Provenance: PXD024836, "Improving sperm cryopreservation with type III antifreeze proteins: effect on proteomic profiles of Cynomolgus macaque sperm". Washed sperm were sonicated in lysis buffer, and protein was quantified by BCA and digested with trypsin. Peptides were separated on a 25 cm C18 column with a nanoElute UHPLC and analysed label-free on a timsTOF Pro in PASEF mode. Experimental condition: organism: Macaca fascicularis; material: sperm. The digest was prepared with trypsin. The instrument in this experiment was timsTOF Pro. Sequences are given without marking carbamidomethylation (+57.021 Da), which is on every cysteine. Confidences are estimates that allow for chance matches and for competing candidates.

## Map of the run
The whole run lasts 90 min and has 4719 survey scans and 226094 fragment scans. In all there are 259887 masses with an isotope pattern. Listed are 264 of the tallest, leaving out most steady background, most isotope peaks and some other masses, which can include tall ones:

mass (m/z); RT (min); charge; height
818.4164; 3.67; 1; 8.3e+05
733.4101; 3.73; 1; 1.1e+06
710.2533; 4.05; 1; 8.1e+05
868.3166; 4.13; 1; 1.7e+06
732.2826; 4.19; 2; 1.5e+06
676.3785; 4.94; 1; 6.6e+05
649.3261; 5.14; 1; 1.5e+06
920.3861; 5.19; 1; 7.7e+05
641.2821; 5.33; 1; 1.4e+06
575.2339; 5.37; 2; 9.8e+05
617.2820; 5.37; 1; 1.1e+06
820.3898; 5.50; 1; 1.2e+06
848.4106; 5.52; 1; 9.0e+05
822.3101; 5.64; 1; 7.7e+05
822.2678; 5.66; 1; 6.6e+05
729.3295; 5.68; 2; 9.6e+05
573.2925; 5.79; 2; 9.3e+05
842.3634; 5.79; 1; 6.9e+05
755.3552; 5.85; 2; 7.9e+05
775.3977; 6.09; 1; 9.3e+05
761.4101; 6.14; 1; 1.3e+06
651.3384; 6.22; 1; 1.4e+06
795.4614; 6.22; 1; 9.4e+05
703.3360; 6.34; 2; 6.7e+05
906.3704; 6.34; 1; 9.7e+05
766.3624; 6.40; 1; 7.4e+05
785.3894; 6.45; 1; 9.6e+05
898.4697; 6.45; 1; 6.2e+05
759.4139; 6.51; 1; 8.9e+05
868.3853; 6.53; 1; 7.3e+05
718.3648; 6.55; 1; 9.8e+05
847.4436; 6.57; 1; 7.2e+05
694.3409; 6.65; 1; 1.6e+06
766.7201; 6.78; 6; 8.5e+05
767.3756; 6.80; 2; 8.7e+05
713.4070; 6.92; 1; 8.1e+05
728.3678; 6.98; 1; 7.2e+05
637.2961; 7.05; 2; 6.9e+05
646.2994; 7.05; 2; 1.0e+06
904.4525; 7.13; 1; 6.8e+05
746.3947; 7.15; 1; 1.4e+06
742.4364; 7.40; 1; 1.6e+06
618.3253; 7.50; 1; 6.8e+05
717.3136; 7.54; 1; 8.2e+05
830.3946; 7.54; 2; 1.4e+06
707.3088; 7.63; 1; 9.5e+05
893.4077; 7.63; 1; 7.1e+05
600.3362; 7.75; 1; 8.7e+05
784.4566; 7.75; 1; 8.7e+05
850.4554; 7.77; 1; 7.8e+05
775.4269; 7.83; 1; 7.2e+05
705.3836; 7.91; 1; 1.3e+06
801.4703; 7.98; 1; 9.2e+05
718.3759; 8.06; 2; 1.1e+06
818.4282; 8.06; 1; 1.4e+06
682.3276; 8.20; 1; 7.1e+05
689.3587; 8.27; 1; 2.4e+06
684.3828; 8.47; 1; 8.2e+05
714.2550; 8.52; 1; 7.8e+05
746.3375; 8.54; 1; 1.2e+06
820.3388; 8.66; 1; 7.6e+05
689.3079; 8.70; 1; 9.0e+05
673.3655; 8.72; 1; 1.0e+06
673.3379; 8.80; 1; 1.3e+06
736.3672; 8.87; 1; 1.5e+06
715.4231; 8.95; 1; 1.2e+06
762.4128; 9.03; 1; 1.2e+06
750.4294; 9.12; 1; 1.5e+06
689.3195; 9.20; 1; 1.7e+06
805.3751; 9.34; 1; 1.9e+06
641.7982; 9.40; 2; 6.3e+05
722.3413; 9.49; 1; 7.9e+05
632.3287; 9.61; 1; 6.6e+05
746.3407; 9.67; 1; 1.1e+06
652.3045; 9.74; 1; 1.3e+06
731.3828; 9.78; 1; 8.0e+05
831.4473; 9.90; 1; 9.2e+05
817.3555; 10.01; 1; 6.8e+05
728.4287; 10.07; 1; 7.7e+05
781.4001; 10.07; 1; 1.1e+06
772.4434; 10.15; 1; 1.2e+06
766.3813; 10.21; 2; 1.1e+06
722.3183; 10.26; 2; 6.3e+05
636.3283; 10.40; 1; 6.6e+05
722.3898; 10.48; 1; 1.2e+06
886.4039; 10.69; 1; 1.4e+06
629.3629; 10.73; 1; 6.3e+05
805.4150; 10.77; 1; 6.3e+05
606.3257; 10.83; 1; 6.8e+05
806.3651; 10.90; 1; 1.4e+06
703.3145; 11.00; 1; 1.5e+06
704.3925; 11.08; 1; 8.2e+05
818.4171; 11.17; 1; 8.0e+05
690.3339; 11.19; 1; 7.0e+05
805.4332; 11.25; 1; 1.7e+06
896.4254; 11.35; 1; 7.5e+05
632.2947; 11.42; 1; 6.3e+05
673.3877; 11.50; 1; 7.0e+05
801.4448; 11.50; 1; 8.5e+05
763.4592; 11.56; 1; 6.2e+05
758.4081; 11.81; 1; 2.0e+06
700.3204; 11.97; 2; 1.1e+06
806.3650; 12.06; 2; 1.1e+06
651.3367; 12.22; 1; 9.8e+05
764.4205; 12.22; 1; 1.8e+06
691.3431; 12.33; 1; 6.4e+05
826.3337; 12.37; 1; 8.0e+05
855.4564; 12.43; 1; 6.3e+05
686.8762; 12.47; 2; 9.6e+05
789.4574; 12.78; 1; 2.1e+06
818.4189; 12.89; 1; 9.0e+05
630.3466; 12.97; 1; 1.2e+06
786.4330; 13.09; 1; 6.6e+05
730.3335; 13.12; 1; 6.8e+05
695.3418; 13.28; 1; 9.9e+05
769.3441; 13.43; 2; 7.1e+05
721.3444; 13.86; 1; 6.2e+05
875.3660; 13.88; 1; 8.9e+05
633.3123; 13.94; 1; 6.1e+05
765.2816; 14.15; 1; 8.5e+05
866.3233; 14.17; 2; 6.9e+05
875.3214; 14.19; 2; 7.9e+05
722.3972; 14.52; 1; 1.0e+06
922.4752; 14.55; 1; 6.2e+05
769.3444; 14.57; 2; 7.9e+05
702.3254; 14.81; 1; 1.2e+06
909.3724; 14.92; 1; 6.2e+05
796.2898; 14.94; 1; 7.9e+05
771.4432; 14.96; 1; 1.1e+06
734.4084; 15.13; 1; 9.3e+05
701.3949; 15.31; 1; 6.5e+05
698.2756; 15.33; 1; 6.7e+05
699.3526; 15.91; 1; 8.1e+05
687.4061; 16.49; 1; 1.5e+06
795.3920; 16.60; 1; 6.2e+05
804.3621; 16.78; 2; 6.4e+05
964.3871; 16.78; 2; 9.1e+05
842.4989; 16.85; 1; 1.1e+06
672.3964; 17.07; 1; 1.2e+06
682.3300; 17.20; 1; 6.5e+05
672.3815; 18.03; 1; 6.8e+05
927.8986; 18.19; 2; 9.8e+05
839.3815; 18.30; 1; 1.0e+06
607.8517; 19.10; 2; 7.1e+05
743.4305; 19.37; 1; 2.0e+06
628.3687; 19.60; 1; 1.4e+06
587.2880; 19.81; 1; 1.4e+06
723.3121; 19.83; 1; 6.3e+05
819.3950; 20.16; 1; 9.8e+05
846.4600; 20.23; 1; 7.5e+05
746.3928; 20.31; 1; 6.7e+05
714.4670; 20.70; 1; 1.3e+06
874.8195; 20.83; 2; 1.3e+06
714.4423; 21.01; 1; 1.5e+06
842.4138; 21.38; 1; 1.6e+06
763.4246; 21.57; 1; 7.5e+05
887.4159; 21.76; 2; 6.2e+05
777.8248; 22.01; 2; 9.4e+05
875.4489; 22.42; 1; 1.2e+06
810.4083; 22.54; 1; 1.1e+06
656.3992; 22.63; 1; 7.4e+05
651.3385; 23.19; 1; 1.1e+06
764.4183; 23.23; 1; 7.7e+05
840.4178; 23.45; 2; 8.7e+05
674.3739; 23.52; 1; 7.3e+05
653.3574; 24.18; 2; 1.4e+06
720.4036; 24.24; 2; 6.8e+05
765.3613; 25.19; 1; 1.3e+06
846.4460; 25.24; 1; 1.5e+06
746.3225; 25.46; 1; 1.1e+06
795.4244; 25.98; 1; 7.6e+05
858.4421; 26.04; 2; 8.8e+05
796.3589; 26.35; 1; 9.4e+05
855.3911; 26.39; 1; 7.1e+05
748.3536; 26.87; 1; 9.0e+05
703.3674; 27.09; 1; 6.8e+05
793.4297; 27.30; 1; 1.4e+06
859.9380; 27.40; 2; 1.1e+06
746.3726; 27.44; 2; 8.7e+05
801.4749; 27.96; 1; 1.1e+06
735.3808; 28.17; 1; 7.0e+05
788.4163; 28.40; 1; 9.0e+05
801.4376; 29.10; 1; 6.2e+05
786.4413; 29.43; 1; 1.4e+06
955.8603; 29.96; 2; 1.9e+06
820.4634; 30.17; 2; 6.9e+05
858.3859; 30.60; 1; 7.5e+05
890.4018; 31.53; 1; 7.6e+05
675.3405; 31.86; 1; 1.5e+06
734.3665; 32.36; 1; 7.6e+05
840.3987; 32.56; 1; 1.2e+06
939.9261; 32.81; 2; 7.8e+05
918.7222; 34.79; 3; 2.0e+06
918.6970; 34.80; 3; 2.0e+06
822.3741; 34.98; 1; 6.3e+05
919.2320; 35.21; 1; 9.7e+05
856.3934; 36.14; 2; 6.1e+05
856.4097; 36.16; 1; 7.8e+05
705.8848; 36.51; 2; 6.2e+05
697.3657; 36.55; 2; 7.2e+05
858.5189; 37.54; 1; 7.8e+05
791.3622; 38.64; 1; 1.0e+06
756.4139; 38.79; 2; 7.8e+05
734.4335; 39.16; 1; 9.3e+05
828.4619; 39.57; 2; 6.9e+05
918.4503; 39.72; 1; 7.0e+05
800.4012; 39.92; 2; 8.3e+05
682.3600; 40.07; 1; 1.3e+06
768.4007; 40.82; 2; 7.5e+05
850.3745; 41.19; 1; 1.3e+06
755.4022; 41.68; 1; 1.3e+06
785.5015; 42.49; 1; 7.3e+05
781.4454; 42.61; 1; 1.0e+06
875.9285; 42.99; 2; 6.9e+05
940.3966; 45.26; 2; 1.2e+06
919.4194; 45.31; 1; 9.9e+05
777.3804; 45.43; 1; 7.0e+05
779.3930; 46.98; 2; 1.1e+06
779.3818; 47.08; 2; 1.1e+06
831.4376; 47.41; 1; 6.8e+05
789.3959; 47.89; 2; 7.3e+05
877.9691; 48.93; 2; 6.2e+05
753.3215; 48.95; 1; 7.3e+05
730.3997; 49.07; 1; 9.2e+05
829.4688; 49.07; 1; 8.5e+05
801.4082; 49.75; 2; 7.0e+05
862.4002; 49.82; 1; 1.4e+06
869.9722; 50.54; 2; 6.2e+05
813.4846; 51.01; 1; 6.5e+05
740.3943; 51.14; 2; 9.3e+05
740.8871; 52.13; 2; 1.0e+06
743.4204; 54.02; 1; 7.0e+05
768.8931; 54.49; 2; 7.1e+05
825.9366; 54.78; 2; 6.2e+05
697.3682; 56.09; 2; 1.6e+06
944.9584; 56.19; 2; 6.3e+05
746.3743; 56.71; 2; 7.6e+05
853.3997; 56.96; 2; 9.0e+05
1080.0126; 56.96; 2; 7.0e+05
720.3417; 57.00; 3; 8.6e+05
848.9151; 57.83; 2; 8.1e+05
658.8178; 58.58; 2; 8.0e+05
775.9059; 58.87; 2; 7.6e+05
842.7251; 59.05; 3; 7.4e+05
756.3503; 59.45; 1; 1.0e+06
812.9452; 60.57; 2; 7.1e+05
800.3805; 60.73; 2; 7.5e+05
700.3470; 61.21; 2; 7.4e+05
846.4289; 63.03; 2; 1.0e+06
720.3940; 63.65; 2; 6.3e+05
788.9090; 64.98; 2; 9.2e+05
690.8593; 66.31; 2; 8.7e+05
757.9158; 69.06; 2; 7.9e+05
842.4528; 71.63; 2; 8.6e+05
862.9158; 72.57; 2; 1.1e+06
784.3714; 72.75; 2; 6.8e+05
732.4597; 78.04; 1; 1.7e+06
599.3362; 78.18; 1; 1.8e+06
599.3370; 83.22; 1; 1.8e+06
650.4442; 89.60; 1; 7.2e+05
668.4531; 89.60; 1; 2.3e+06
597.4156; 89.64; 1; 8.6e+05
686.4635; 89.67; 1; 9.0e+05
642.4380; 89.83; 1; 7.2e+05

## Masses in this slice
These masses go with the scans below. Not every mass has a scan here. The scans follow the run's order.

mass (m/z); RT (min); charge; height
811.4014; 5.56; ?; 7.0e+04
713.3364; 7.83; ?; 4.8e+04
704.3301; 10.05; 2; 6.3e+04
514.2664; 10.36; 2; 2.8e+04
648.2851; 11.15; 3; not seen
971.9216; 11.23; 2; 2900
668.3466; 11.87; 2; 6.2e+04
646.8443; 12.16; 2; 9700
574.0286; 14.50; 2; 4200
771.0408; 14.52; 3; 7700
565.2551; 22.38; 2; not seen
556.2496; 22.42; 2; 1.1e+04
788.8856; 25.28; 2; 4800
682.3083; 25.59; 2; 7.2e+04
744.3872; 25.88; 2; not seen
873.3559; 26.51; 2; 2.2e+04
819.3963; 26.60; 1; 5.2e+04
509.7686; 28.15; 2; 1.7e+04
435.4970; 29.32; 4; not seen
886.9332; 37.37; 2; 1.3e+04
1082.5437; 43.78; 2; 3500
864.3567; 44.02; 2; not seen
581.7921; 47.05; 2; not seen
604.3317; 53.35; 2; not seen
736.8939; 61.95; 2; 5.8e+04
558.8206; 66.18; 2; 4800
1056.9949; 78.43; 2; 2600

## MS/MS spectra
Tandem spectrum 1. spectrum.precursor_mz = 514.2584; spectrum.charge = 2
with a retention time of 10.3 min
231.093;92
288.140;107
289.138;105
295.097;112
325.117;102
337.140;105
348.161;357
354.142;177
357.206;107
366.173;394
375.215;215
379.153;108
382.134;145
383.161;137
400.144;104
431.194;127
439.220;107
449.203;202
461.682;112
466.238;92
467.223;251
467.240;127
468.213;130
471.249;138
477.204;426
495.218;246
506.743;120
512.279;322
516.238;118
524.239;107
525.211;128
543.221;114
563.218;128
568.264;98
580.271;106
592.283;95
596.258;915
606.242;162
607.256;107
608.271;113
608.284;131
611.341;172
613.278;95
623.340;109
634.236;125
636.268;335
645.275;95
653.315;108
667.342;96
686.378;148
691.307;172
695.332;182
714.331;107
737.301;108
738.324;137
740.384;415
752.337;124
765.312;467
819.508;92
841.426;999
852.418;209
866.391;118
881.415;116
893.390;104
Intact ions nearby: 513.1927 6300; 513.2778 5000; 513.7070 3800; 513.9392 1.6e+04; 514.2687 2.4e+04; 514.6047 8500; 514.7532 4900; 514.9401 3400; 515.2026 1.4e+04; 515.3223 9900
Putative peptide: WTEVHEVK
Chance of being right: 0.99
Fragment assignments:
348.161 → internal EVH-18
357.206 → y3-18
366.173 → internal EVH
375.215 → y3
512.279 → y4
516.238 → b4
611.341 → y5
653.315 → b5
740.384 → y6
841.426 → y7
881.415 → b7

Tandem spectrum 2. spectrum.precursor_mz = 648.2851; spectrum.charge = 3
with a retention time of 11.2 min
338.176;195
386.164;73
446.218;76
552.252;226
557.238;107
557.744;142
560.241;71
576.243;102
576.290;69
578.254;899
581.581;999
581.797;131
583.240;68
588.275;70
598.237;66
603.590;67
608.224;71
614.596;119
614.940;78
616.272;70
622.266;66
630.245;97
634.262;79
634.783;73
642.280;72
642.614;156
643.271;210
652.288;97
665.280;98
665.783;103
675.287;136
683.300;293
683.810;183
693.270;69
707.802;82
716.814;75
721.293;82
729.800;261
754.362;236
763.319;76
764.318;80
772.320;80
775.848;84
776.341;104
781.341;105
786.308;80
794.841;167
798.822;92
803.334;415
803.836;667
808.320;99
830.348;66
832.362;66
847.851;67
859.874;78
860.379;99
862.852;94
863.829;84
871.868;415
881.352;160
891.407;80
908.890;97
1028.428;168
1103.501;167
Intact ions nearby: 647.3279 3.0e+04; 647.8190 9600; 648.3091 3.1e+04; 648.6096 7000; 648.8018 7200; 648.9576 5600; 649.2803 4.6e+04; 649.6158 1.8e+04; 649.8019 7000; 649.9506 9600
Putative peptide: TVHFETDTYRDPSCSK
Chance of being right: 0.90
Fragment assignments:
338.176 → b3
557.238 → y9^2
557.744 → y9^2 iso1
560.241 → y5-18
578.254 → y5
581.581 → y14^3
614.596 → y15^3
642.280 → prec-18^3
642.614 → prec-17^3
665.280 → y11^2
665.783 → y11^2 iso1
683.300 → b11^2
693.270 → y6
721.293 → y12-17^2
729.800 → y12^2
794.841 → y13-17^2
803.334 → y13^2
803.836 → y13^2 iso1
830.348 → b7
832.362 → y7-17
862.852 → y14-18^2
871.868 → y14^2

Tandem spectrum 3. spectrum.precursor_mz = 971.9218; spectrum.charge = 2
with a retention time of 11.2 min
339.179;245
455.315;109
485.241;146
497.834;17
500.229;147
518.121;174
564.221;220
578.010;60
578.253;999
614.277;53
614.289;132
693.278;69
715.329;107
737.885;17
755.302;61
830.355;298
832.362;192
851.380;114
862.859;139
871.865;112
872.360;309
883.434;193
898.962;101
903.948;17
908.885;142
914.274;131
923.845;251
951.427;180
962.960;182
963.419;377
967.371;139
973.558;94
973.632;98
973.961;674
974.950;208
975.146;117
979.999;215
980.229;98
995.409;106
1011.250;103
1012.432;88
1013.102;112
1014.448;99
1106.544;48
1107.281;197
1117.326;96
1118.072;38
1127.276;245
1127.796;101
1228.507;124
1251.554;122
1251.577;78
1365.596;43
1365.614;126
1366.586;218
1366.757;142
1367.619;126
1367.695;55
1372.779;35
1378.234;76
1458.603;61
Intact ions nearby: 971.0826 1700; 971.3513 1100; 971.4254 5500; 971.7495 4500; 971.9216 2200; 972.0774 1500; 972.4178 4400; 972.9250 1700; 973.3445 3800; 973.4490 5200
Same neutral mass as scan 2, at another charge and at about the same time. Shared peaks include scan 2's b7, y5, y6 and y14^2.
Putative peptide: TVHFETDTYRDPSCSK
Chance of being right: 0.99
Fragment assignments:
485.241 → b4
578.253 → y5
614.289 → b5
693.278 → y6
715.329 → b6
830.355 → b7
832.362 → y7-17
862.859 → y14-18^2
871.865 → y14^2
963.419 → prec-17^2
995.409 → y8-17
1012.432 → y8
1228.507 → y10
1365.614 → b11
1458.603 → y12

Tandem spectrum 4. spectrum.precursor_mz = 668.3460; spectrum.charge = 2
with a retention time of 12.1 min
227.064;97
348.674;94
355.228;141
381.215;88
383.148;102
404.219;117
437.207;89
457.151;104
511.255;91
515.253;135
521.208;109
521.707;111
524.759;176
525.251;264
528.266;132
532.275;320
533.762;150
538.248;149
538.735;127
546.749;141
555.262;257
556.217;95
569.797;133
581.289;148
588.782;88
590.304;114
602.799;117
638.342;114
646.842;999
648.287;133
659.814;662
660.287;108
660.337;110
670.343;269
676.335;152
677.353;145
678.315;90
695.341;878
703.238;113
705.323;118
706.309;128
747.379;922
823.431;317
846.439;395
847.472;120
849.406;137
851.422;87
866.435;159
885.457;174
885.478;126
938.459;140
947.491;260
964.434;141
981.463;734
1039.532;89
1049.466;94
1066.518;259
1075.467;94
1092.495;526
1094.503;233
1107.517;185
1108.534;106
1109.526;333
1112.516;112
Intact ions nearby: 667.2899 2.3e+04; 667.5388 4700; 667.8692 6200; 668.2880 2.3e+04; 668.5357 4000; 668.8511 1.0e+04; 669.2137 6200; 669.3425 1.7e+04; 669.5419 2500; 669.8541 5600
Putative peptide: LIQDK(carb)YQQTR
Chance of being right: 0.90
Fragment assignments:
355.228 → b3
404.219 → y3
515.253 → y4-17
528.266 → internal IQDK(carb)
532.275 → y4
546.749 → y8-17^2
555.262 → y8^2
581.289 → b9^2
602.799 → y9-18^2
678.315 → y5-17
695.341 → y5
849.406 → y6-17
866.435 → y6
964.434 → y7-17
981.463 → y7
1092.495 → y8-17
1109.526 → y8

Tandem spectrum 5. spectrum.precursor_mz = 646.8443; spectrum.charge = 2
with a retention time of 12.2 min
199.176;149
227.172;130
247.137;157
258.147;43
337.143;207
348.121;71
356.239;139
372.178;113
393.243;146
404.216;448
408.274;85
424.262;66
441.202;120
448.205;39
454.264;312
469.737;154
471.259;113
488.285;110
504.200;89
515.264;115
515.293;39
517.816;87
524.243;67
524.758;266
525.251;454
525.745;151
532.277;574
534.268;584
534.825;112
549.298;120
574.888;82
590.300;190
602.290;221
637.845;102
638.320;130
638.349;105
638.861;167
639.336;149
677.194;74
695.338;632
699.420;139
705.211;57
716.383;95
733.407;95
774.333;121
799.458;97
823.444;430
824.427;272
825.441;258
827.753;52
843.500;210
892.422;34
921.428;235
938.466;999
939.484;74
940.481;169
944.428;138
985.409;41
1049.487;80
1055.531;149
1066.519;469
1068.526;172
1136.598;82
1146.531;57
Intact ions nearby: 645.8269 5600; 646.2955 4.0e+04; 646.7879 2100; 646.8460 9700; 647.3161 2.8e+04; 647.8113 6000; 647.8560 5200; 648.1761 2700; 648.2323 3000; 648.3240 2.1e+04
Against scan 4, the neutral mass is about 43.00 Da lighter. Shared peaks include scan 4's y3, y4 and y5. Moved by the same mass: scan 4's y6 to 823.444, y7 to 938.466, y8 to 1066.519.
Putative peptide: LIQDKYQQTR
Chance of being right: 0.99
Fragment assignments:
199.176 → a2
227.172 → b2
404.216 → y3
469.737 → y7^2
515.264 → y4-17
524.758 → y8-18^2
525.251 → y8-17^2
532.277 → y4
590.300 → y9^2
637.845 → prec-18^2
638.349 → prec-17^2
695.338 → y5
823.444 → y6
921.428 → y7-17
938.466 → y7
1049.487 → y8-17
1066.519 → y8

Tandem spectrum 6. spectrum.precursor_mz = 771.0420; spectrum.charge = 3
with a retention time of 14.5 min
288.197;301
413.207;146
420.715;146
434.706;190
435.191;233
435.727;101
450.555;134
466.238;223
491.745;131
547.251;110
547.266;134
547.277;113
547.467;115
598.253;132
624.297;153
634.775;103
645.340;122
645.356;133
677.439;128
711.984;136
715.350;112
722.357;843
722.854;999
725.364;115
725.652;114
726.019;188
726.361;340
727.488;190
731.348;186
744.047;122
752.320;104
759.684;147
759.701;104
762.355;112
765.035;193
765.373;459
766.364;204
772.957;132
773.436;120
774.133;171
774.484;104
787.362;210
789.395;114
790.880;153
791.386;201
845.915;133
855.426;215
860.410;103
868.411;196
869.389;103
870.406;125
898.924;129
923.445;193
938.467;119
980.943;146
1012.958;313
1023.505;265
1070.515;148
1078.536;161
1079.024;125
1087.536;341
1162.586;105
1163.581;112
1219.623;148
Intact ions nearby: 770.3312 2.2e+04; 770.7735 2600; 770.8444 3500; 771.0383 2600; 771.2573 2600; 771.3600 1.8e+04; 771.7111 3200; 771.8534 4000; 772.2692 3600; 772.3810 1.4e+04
Putative peptide: HQSLHQHPQGPQFGSEVELR
Chance of being right: 0.99
Fragment assignments:
288.197 → y2
434.706 → b7^2
466.238 → b4
547.266 → b9^2
624.297 → b11^2
645.356 → y5
715.350 → y6-17
722.357 → y13^2
722.854 → y13^2 iso1
731.348 → b6
765.035 → prec-18^3
765.373 → prec-17^3
789.395 → y7
790.880 → y14^2
791.386 → y14^2 iso1
845.915 → y15-18^2
868.411 → b7
923.445 → y16^2
1023.505 → y18^2
1078.536 → y19-18^2
1079.024 → y19-17^2
1087.536 → y19^2

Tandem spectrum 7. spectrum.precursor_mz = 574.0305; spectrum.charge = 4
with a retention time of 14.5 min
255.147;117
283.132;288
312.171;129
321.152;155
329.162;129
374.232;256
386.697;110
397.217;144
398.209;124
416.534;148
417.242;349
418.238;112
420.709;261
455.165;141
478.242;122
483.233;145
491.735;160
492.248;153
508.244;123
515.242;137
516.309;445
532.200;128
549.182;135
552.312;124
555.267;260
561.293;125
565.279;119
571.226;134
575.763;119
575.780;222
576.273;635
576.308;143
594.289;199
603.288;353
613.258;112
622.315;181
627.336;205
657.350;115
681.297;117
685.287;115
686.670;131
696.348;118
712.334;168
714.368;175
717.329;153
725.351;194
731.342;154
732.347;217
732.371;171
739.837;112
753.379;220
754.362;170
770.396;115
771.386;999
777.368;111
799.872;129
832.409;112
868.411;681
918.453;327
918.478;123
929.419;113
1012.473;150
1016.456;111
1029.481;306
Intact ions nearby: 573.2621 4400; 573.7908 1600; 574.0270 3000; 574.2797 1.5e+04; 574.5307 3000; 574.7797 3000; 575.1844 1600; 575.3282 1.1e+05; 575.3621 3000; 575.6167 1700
Against scan 6, the neutral mass is about 18.01 Da lighter. Recurring here: that scan's b6 and b7. Moved by the same mass: scan 6's y5 to 627.336, y7 to 771.386.
Putative peptide: HQSLHQHPQGPQFGSE(-h2o)VELR
Chance of being right: 0.70
Also possible: HQSLHQHPQGPQFGS(-h2o)EVELR, 0.20
Fragment assignments under the best match:
416.534 → b11^3
417.242 → y3
483.233 → b8^2
508.244 → b13^3
515.242 → y9-17^2
516.309 → y4
575.780 → b10^2
603.288 → b5
627.336 → y5
696.348 → y6-18
714.368 → y6
731.342 → b6
753.379 → y7-18
754.362 → y7-17
771.386 → y7
868.411 → b7
918.453 → y8
1029.481 → y9-17

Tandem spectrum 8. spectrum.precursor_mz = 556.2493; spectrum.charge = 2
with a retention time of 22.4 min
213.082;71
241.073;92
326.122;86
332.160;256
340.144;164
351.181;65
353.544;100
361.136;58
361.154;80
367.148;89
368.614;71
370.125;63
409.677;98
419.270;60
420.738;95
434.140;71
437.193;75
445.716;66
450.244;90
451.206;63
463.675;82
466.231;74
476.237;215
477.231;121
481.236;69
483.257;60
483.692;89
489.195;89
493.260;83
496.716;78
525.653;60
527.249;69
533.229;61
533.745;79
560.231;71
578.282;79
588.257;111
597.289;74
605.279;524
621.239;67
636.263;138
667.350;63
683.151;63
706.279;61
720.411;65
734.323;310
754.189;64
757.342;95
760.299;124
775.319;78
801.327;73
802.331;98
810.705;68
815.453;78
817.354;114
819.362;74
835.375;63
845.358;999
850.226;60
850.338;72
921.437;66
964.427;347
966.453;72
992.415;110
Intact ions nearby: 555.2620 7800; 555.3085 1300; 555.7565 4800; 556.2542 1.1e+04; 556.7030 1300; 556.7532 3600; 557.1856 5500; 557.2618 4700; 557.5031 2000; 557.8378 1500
Putative peptide: FFT(-h2o)EEVDSR
Chance of being right: 0.80
Fragment assignments:
476.237 → y4
489.195 → internal FT(-h2o)EE
588.257 → y5-17
605.279 → y5
636.263 → b5
734.323 → y6
817.354 → y7
850.338 → b7
964.427 → y8

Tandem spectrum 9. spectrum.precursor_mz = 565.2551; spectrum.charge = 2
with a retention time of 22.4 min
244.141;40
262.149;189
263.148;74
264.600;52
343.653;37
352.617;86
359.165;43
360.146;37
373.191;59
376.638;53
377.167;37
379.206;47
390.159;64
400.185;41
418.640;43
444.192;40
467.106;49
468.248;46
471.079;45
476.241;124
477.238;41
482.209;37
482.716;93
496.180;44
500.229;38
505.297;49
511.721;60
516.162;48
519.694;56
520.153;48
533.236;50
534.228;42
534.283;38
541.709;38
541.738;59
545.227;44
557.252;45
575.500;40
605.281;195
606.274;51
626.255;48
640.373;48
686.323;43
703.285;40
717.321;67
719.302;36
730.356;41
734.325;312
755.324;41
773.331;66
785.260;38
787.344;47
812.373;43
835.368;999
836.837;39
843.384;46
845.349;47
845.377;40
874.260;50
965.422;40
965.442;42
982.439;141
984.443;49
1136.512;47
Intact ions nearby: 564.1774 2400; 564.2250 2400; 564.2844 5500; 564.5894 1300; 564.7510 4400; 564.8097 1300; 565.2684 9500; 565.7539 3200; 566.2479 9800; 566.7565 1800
Putative peptide: FFTEEVDSR
Chance of being right: 0.99
Fragment assignments:
244.141 → y2-18
262.149 → y2
359.165 → y3-18
360.146 → y3-17
476.241 → y4
482.716 → y8-18^2
605.281 → y5
734.325 → y6
835.368 → y7
982.439 → y8

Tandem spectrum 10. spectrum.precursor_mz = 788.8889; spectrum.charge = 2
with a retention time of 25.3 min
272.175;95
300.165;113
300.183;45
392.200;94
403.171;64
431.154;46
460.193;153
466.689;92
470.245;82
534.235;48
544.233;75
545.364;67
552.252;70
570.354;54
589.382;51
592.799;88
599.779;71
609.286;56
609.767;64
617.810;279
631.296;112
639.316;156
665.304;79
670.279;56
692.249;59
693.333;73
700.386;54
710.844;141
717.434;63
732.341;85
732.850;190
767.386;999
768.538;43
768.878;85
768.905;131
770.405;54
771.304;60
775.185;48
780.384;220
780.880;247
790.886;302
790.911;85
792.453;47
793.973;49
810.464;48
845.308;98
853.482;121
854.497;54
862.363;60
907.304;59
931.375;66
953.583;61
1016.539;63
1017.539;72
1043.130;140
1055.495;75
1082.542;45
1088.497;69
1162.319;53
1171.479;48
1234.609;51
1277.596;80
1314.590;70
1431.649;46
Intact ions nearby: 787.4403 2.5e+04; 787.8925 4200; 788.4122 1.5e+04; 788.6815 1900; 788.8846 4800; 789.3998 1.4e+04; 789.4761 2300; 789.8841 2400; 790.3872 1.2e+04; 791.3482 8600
Putative peptide: LWCTYHEK(carb)GLVK
Chance of being right: 0.35
Fragment assignments:
272.175 → a2
300.165 → b2
460.193 → b3
570.354 → y5-17
609.767 → b9^2
639.316 → y10^2
732.341 → y11^2
780.384 → prec-17^2
780.880 → prec-17^2 iso1
853.482 → y7
1016.539 → y8
1017.539 → y8 iso1
1277.596 → y10
1314.590 → b10-17

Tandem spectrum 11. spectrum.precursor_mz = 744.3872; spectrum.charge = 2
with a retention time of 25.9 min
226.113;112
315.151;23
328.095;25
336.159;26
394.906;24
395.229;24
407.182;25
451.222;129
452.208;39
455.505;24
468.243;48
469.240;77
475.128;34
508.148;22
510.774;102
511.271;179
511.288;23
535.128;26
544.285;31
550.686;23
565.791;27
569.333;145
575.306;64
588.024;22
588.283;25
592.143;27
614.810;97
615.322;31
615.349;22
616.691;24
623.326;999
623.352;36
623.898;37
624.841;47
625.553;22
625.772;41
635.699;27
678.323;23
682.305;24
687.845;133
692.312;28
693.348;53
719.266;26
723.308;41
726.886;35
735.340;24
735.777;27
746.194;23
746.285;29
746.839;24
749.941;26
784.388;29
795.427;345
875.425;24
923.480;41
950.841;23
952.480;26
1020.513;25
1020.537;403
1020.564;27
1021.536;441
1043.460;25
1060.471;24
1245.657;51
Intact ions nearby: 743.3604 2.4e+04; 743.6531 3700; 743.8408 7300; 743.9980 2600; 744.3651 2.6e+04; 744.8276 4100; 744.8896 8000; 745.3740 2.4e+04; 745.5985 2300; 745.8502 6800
Putative peptide: IEPQPQPEPTPVR
Chance of being right: 0.99
Fragment assignments:
451.222 → b4-17
452.208 → internal EPQP
468.243 → b4
510.774 → y9^2
565.791 → y10-18^2
569.333 → y5
614.810 → y11-17^2
623.326 → y11^2
687.845 → y12^2
693.348 → b6
795.427 → y7
923.480 → y8
1020.537 → y9
1021.536 → y9 iso1
1245.657 → y11

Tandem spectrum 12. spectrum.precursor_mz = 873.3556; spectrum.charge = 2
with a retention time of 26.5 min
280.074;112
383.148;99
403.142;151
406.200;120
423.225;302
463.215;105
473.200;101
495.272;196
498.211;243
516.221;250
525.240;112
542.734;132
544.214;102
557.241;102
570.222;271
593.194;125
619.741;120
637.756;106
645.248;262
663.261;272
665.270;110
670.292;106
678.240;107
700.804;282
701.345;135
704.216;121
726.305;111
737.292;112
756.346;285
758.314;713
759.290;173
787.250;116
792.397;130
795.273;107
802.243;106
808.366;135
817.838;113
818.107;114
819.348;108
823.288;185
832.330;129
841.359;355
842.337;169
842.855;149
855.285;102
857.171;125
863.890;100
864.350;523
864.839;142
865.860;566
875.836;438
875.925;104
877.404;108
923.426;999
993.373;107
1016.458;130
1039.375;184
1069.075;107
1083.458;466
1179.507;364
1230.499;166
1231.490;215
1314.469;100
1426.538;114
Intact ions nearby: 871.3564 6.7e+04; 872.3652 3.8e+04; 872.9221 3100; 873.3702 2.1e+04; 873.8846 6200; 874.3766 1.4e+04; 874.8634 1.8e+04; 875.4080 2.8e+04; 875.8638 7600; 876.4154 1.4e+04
Putative peptide: TEN(deam)GLM(ox)CPACTATFR
Chance of being right: 0.80
Fragment assignments:
403.142 → b4
406.200 → y3-17
423.225 → y3
498.211 → b5-18
516.221 → b5
645.248 → b6-18
663.261 → b6
700.804 → y12^2
758.314 → y13^2
759.290 → b7-64
808.366 → y7-18
823.288 → b7
841.359 → prec-64^2
864.350 → prec-18^2
864.839 → prec-17^2
923.426 → y8
1083.458 → y9
1230.499 → y10

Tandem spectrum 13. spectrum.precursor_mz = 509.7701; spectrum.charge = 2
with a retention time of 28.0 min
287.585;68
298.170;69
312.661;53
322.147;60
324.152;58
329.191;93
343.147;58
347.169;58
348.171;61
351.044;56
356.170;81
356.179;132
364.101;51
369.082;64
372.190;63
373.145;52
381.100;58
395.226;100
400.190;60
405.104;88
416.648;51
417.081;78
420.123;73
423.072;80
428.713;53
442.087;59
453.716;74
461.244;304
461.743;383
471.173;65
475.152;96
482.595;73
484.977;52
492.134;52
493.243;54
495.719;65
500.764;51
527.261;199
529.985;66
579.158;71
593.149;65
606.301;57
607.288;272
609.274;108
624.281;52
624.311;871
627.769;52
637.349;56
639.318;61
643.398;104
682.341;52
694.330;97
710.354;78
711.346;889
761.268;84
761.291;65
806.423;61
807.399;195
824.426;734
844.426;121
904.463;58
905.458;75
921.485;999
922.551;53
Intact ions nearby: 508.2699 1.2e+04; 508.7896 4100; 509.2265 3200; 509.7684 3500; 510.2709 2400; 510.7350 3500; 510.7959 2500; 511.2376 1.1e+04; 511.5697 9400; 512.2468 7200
Putative peptide: PPLSPHTNR
Chance of being right: 0.99
Fragment assignments:
312.661 → y5^2
322.147 → internal SPH
347.169 → y6-18^2
356.179 → y6^2
372.190 → y3-18
395.226 → b4
461.244 → y8^2
500.764 → prec-18^2
527.261 → y4
606.301 → y5-18
607.288 → y5-17
624.311 → y5
694.330 → y6-17
711.346 → y6
806.423 → y7-18
807.399 → y7-17
824.426 → y7
844.426 → b8
904.463 → y8-17
921.485 → y8

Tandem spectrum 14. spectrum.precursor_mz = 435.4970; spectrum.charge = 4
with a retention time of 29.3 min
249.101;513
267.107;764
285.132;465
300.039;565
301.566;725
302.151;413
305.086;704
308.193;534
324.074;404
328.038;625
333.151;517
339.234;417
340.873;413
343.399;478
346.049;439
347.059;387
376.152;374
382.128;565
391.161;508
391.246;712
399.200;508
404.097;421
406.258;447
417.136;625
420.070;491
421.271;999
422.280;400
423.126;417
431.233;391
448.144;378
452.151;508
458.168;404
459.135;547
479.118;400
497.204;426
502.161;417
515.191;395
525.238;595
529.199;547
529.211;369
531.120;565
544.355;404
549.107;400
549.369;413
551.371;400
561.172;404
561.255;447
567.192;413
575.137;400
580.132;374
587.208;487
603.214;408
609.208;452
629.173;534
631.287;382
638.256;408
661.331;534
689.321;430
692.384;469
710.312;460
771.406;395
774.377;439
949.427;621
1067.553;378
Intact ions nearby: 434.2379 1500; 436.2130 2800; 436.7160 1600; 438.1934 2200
Putative peptide: KLPPLLKPYEEHFK
Chance of being right: 0.90
Fragment assignments:
339.234 → b3
431.233 → y3
549.369 → b5
689.321 → y5
949.427 → y7

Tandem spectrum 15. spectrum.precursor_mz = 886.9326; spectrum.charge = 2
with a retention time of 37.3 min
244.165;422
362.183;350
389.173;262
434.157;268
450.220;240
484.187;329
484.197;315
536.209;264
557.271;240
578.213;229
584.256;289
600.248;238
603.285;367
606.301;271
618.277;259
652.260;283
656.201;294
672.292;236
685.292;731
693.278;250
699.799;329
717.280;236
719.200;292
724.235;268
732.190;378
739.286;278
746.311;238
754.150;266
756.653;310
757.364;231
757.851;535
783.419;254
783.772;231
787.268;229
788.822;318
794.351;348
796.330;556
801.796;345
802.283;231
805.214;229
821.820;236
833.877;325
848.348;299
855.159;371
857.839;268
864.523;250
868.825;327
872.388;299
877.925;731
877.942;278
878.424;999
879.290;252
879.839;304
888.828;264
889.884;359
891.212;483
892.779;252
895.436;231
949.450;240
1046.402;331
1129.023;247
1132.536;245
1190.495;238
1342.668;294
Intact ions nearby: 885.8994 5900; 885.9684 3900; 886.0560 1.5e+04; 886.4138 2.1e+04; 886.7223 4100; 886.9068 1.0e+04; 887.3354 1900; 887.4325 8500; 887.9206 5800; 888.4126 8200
Putative peptide: unknown

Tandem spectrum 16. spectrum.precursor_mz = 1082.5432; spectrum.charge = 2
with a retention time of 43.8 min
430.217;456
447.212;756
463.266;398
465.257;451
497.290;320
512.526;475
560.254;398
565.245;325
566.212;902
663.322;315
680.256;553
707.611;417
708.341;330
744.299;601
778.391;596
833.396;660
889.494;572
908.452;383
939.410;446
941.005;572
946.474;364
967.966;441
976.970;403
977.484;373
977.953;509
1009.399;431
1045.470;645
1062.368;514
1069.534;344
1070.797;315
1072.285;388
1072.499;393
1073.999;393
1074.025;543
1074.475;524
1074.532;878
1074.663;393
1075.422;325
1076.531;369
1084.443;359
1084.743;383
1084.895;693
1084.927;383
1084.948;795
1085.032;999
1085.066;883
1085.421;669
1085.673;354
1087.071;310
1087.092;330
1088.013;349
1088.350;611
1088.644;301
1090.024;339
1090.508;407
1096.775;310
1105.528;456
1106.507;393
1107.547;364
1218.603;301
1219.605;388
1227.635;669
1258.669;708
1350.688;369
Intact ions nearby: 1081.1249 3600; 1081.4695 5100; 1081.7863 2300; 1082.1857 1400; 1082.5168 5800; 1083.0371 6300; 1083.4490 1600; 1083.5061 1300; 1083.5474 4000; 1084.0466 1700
Putative peptide: LVHNNEAQQAIISALDDANK
Chance of being right: 0.90
Fragment assignments:
447.212 → y4
778.391 → b7
833.396 → y8
908.452 → b17-17^2
946.474 → y9
967.966 → y18-17^2
1074.025 → prec-17^2
1074.532 → prec-17^2 iso1
1105.528 → b10
1218.603 → b11
1219.605 → b11 iso1
1258.669 → y12

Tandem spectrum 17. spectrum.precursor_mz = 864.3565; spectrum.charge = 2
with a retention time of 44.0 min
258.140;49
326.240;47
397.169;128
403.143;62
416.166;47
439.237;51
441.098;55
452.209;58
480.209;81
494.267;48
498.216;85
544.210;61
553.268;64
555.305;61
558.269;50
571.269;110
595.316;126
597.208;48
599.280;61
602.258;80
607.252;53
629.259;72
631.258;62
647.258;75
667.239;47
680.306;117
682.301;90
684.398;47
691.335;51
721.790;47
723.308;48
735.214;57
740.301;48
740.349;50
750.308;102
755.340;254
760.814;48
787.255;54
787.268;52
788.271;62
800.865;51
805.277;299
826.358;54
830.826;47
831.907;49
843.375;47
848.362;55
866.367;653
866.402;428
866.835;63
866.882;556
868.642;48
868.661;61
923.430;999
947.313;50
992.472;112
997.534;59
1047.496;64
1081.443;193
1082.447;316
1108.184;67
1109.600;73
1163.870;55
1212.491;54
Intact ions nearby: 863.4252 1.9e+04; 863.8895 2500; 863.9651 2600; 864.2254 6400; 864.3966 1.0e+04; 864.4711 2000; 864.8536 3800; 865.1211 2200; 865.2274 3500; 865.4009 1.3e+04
Putative peptide: TEN(-nh3)GLM(ox)CPACTATFR
Chance of being right: 0.35
Fragment assignments:
397.169 → internal EN(-nh3)GL
480.209 → b5-18
494.267 → y4
498.216 → b5
595.316 → y5
602.258 → internal PACTAT
740.301 → y13-18^2
755.340 → y6
787.268 → b7-18
805.277 → b7
923.430 → y8
1212.491 → y10-18

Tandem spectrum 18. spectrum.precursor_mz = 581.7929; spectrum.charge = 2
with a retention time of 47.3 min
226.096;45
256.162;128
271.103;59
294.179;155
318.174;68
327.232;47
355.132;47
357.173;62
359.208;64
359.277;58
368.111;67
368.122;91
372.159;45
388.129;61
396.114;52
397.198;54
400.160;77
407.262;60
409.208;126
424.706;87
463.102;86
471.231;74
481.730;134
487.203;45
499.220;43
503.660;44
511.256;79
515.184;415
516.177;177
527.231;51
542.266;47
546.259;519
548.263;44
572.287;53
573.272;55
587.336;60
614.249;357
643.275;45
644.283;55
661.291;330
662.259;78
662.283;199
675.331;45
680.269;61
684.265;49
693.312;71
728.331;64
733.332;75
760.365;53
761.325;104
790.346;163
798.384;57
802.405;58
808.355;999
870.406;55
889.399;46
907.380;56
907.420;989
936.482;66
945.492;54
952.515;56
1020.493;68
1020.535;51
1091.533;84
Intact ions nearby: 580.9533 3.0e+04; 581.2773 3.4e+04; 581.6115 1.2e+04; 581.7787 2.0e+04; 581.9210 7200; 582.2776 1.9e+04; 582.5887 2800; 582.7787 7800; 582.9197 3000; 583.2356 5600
Putative peptide: AAIVFDHDFK
Chance of being right: 0.99
Fragment assignments:
256.162 → b3
294.179 → y2
400.160 → internal FDH
409.208 → y3
515.184 → internal FDHD
546.259 → y4
573.272 → prec-17^2
643.275 → y5-18
661.291 → y5
790.346 → y6-18
808.355 → y6
889.399 → y7-18
907.420 → y7
1020.535 → y8
1091.533 → y9

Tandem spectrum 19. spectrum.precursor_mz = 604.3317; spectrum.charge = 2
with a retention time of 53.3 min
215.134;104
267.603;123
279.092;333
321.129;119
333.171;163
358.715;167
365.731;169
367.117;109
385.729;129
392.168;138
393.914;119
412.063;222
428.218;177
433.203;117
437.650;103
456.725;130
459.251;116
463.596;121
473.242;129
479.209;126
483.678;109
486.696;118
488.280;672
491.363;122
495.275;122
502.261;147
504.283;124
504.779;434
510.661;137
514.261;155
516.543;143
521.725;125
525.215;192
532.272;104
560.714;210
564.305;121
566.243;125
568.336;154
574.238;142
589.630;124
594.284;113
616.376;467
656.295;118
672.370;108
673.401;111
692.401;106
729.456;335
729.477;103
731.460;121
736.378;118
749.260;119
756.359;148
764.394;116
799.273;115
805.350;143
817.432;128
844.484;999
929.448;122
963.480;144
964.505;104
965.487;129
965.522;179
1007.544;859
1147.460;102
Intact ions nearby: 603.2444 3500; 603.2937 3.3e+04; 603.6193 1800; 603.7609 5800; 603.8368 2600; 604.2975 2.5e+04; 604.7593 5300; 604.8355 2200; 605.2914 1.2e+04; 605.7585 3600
Putative peptide: SIYDIKPFPK
Chance of being right: 0.99
Fragment assignments:
479.209 → b4
488.280 → y4
495.275 → y8-18^2
504.283 → y8^2
616.376 → y5
729.456 → y6
817.432 → b7
844.484 → y7
964.505 → b8
1007.544 → y8

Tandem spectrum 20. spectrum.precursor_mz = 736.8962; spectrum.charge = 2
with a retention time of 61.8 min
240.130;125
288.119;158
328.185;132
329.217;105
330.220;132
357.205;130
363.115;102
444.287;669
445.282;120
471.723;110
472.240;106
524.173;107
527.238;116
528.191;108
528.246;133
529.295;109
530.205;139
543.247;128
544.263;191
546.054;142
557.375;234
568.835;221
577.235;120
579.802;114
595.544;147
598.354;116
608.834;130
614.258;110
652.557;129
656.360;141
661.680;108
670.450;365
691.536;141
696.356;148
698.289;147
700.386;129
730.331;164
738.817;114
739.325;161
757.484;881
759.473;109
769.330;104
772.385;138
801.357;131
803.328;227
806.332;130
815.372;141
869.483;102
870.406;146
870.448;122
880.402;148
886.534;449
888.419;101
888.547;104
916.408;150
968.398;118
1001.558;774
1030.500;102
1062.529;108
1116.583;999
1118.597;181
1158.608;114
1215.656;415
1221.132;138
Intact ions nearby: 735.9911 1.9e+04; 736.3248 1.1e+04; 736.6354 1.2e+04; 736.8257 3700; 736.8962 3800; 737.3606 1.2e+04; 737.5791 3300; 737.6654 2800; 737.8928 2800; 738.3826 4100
Putative peptide: GSLVDDESLIGVLR
Chance of being right: 0.99
Fragment assignments:
240.130 → b3-18
328.185 → internal LVD
329.217 → a4
357.205 → b4
444.287 → y4
472.240 → b5
557.375 → y5
656.360 → y12-17^2
670.450 → y6
698.289 → b7-18
757.484 → y7
803.328 → b8
886.534 → y8
916.408 → b9
1001.558 → y9
1116.583 → y10
1215.656 → y11

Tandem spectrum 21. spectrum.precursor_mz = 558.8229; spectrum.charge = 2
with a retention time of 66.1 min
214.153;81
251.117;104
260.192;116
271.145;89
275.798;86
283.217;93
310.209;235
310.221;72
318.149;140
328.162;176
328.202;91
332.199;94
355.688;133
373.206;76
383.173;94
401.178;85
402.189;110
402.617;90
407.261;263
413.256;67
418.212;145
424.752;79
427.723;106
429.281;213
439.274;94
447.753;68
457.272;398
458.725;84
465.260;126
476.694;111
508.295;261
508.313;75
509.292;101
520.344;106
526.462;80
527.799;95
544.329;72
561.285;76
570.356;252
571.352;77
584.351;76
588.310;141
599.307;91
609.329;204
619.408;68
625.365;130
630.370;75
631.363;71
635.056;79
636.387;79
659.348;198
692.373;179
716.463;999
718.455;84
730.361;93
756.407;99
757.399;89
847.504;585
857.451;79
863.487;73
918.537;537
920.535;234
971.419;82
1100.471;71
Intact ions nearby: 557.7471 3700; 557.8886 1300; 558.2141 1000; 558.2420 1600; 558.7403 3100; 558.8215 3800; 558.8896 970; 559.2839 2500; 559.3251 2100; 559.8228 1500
Putative peptide: TPAMPVIFIK
Chance of being right: 0.99
Fragment assignments:
260.192 → y2
310.209 → y5^2
328.162 → internal MPV
383.173 → b4-18
401.178 → b4
407.261 → y3
508.295 → y9^2
520.344 → y4
570.356 → internal PVIFI
619.408 → y5
692.373 → b7-18
716.463 → y6
847.504 → y7
857.451 → b8
918.537 → y8

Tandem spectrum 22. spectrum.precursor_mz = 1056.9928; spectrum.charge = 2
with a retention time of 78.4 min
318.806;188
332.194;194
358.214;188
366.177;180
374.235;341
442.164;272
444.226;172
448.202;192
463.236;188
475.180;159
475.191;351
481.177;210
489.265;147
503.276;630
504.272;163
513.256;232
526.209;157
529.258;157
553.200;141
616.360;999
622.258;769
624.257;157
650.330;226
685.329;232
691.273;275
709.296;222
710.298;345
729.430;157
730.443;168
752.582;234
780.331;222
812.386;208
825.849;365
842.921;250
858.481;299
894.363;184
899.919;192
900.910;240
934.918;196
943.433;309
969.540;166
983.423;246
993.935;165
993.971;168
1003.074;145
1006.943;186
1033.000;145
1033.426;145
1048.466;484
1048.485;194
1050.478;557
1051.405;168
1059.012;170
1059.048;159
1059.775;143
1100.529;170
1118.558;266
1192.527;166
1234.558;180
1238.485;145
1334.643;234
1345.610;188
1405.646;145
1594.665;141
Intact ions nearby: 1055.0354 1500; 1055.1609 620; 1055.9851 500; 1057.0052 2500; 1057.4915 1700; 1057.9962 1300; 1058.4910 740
Putative peptide: INSCFSANTMEEIIENLK
Chance of being right: 0.99
Fragment assignments:
374.235 → y3
475.191 → b4
503.276 → y4
616.360 → y5
622.258 → b5
691.273 → b6-18
709.296 → b6
729.430 → y6
780.331 → b7
858.481 → y7
894.363 → b8
899.919 → y15^2
934.918 → y16-17^2
943.433 → y16^2
1048.485 → prec-17^2
1118.558 → y9
1238.485 → b11-17

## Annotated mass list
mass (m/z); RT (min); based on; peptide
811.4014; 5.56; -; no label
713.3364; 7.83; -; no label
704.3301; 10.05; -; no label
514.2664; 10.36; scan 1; WTEVHEVK
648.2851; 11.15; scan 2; TVHFETDTYRDPSCSK
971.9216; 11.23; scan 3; TVHFETDTYRDPSCSK
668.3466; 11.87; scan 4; LIQDK(carb)YQQTR
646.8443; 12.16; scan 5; LIQDKYQQTR
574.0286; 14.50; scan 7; HQSLHQHPQGPQFGSE(-h2o)VELR (site uncertain)
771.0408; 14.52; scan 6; HQSLHQHPQGPQFGSEVELR
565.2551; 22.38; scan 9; FFTEEVDSR
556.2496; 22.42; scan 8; FFT(-h2o)EEVDSR (uncertain)
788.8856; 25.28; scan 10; LWCTYHEK(carb)GLVK (only a guess)
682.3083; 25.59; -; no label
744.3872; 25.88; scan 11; IEPQPQPEPTPVR
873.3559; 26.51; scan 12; TEN(deam)GLM(ox)CPACTATFR (uncertain)
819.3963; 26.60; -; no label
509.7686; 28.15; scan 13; PPLSPHTNR
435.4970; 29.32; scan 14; KLPPLLKPYEEHFK
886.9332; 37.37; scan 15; no label
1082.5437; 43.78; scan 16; LVHNNEAQQAIISALDDANK
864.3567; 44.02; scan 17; TEN(-nh3)GLM(ox)CPACTATFR (only a guess)
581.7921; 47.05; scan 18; AAIVFDHDFK
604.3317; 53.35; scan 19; SIYDIKPFPK
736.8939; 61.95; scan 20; GSLVDDESLIGVLR
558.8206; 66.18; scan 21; TPAMPVIFIK
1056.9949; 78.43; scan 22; INSCFSANTMEEIIENLK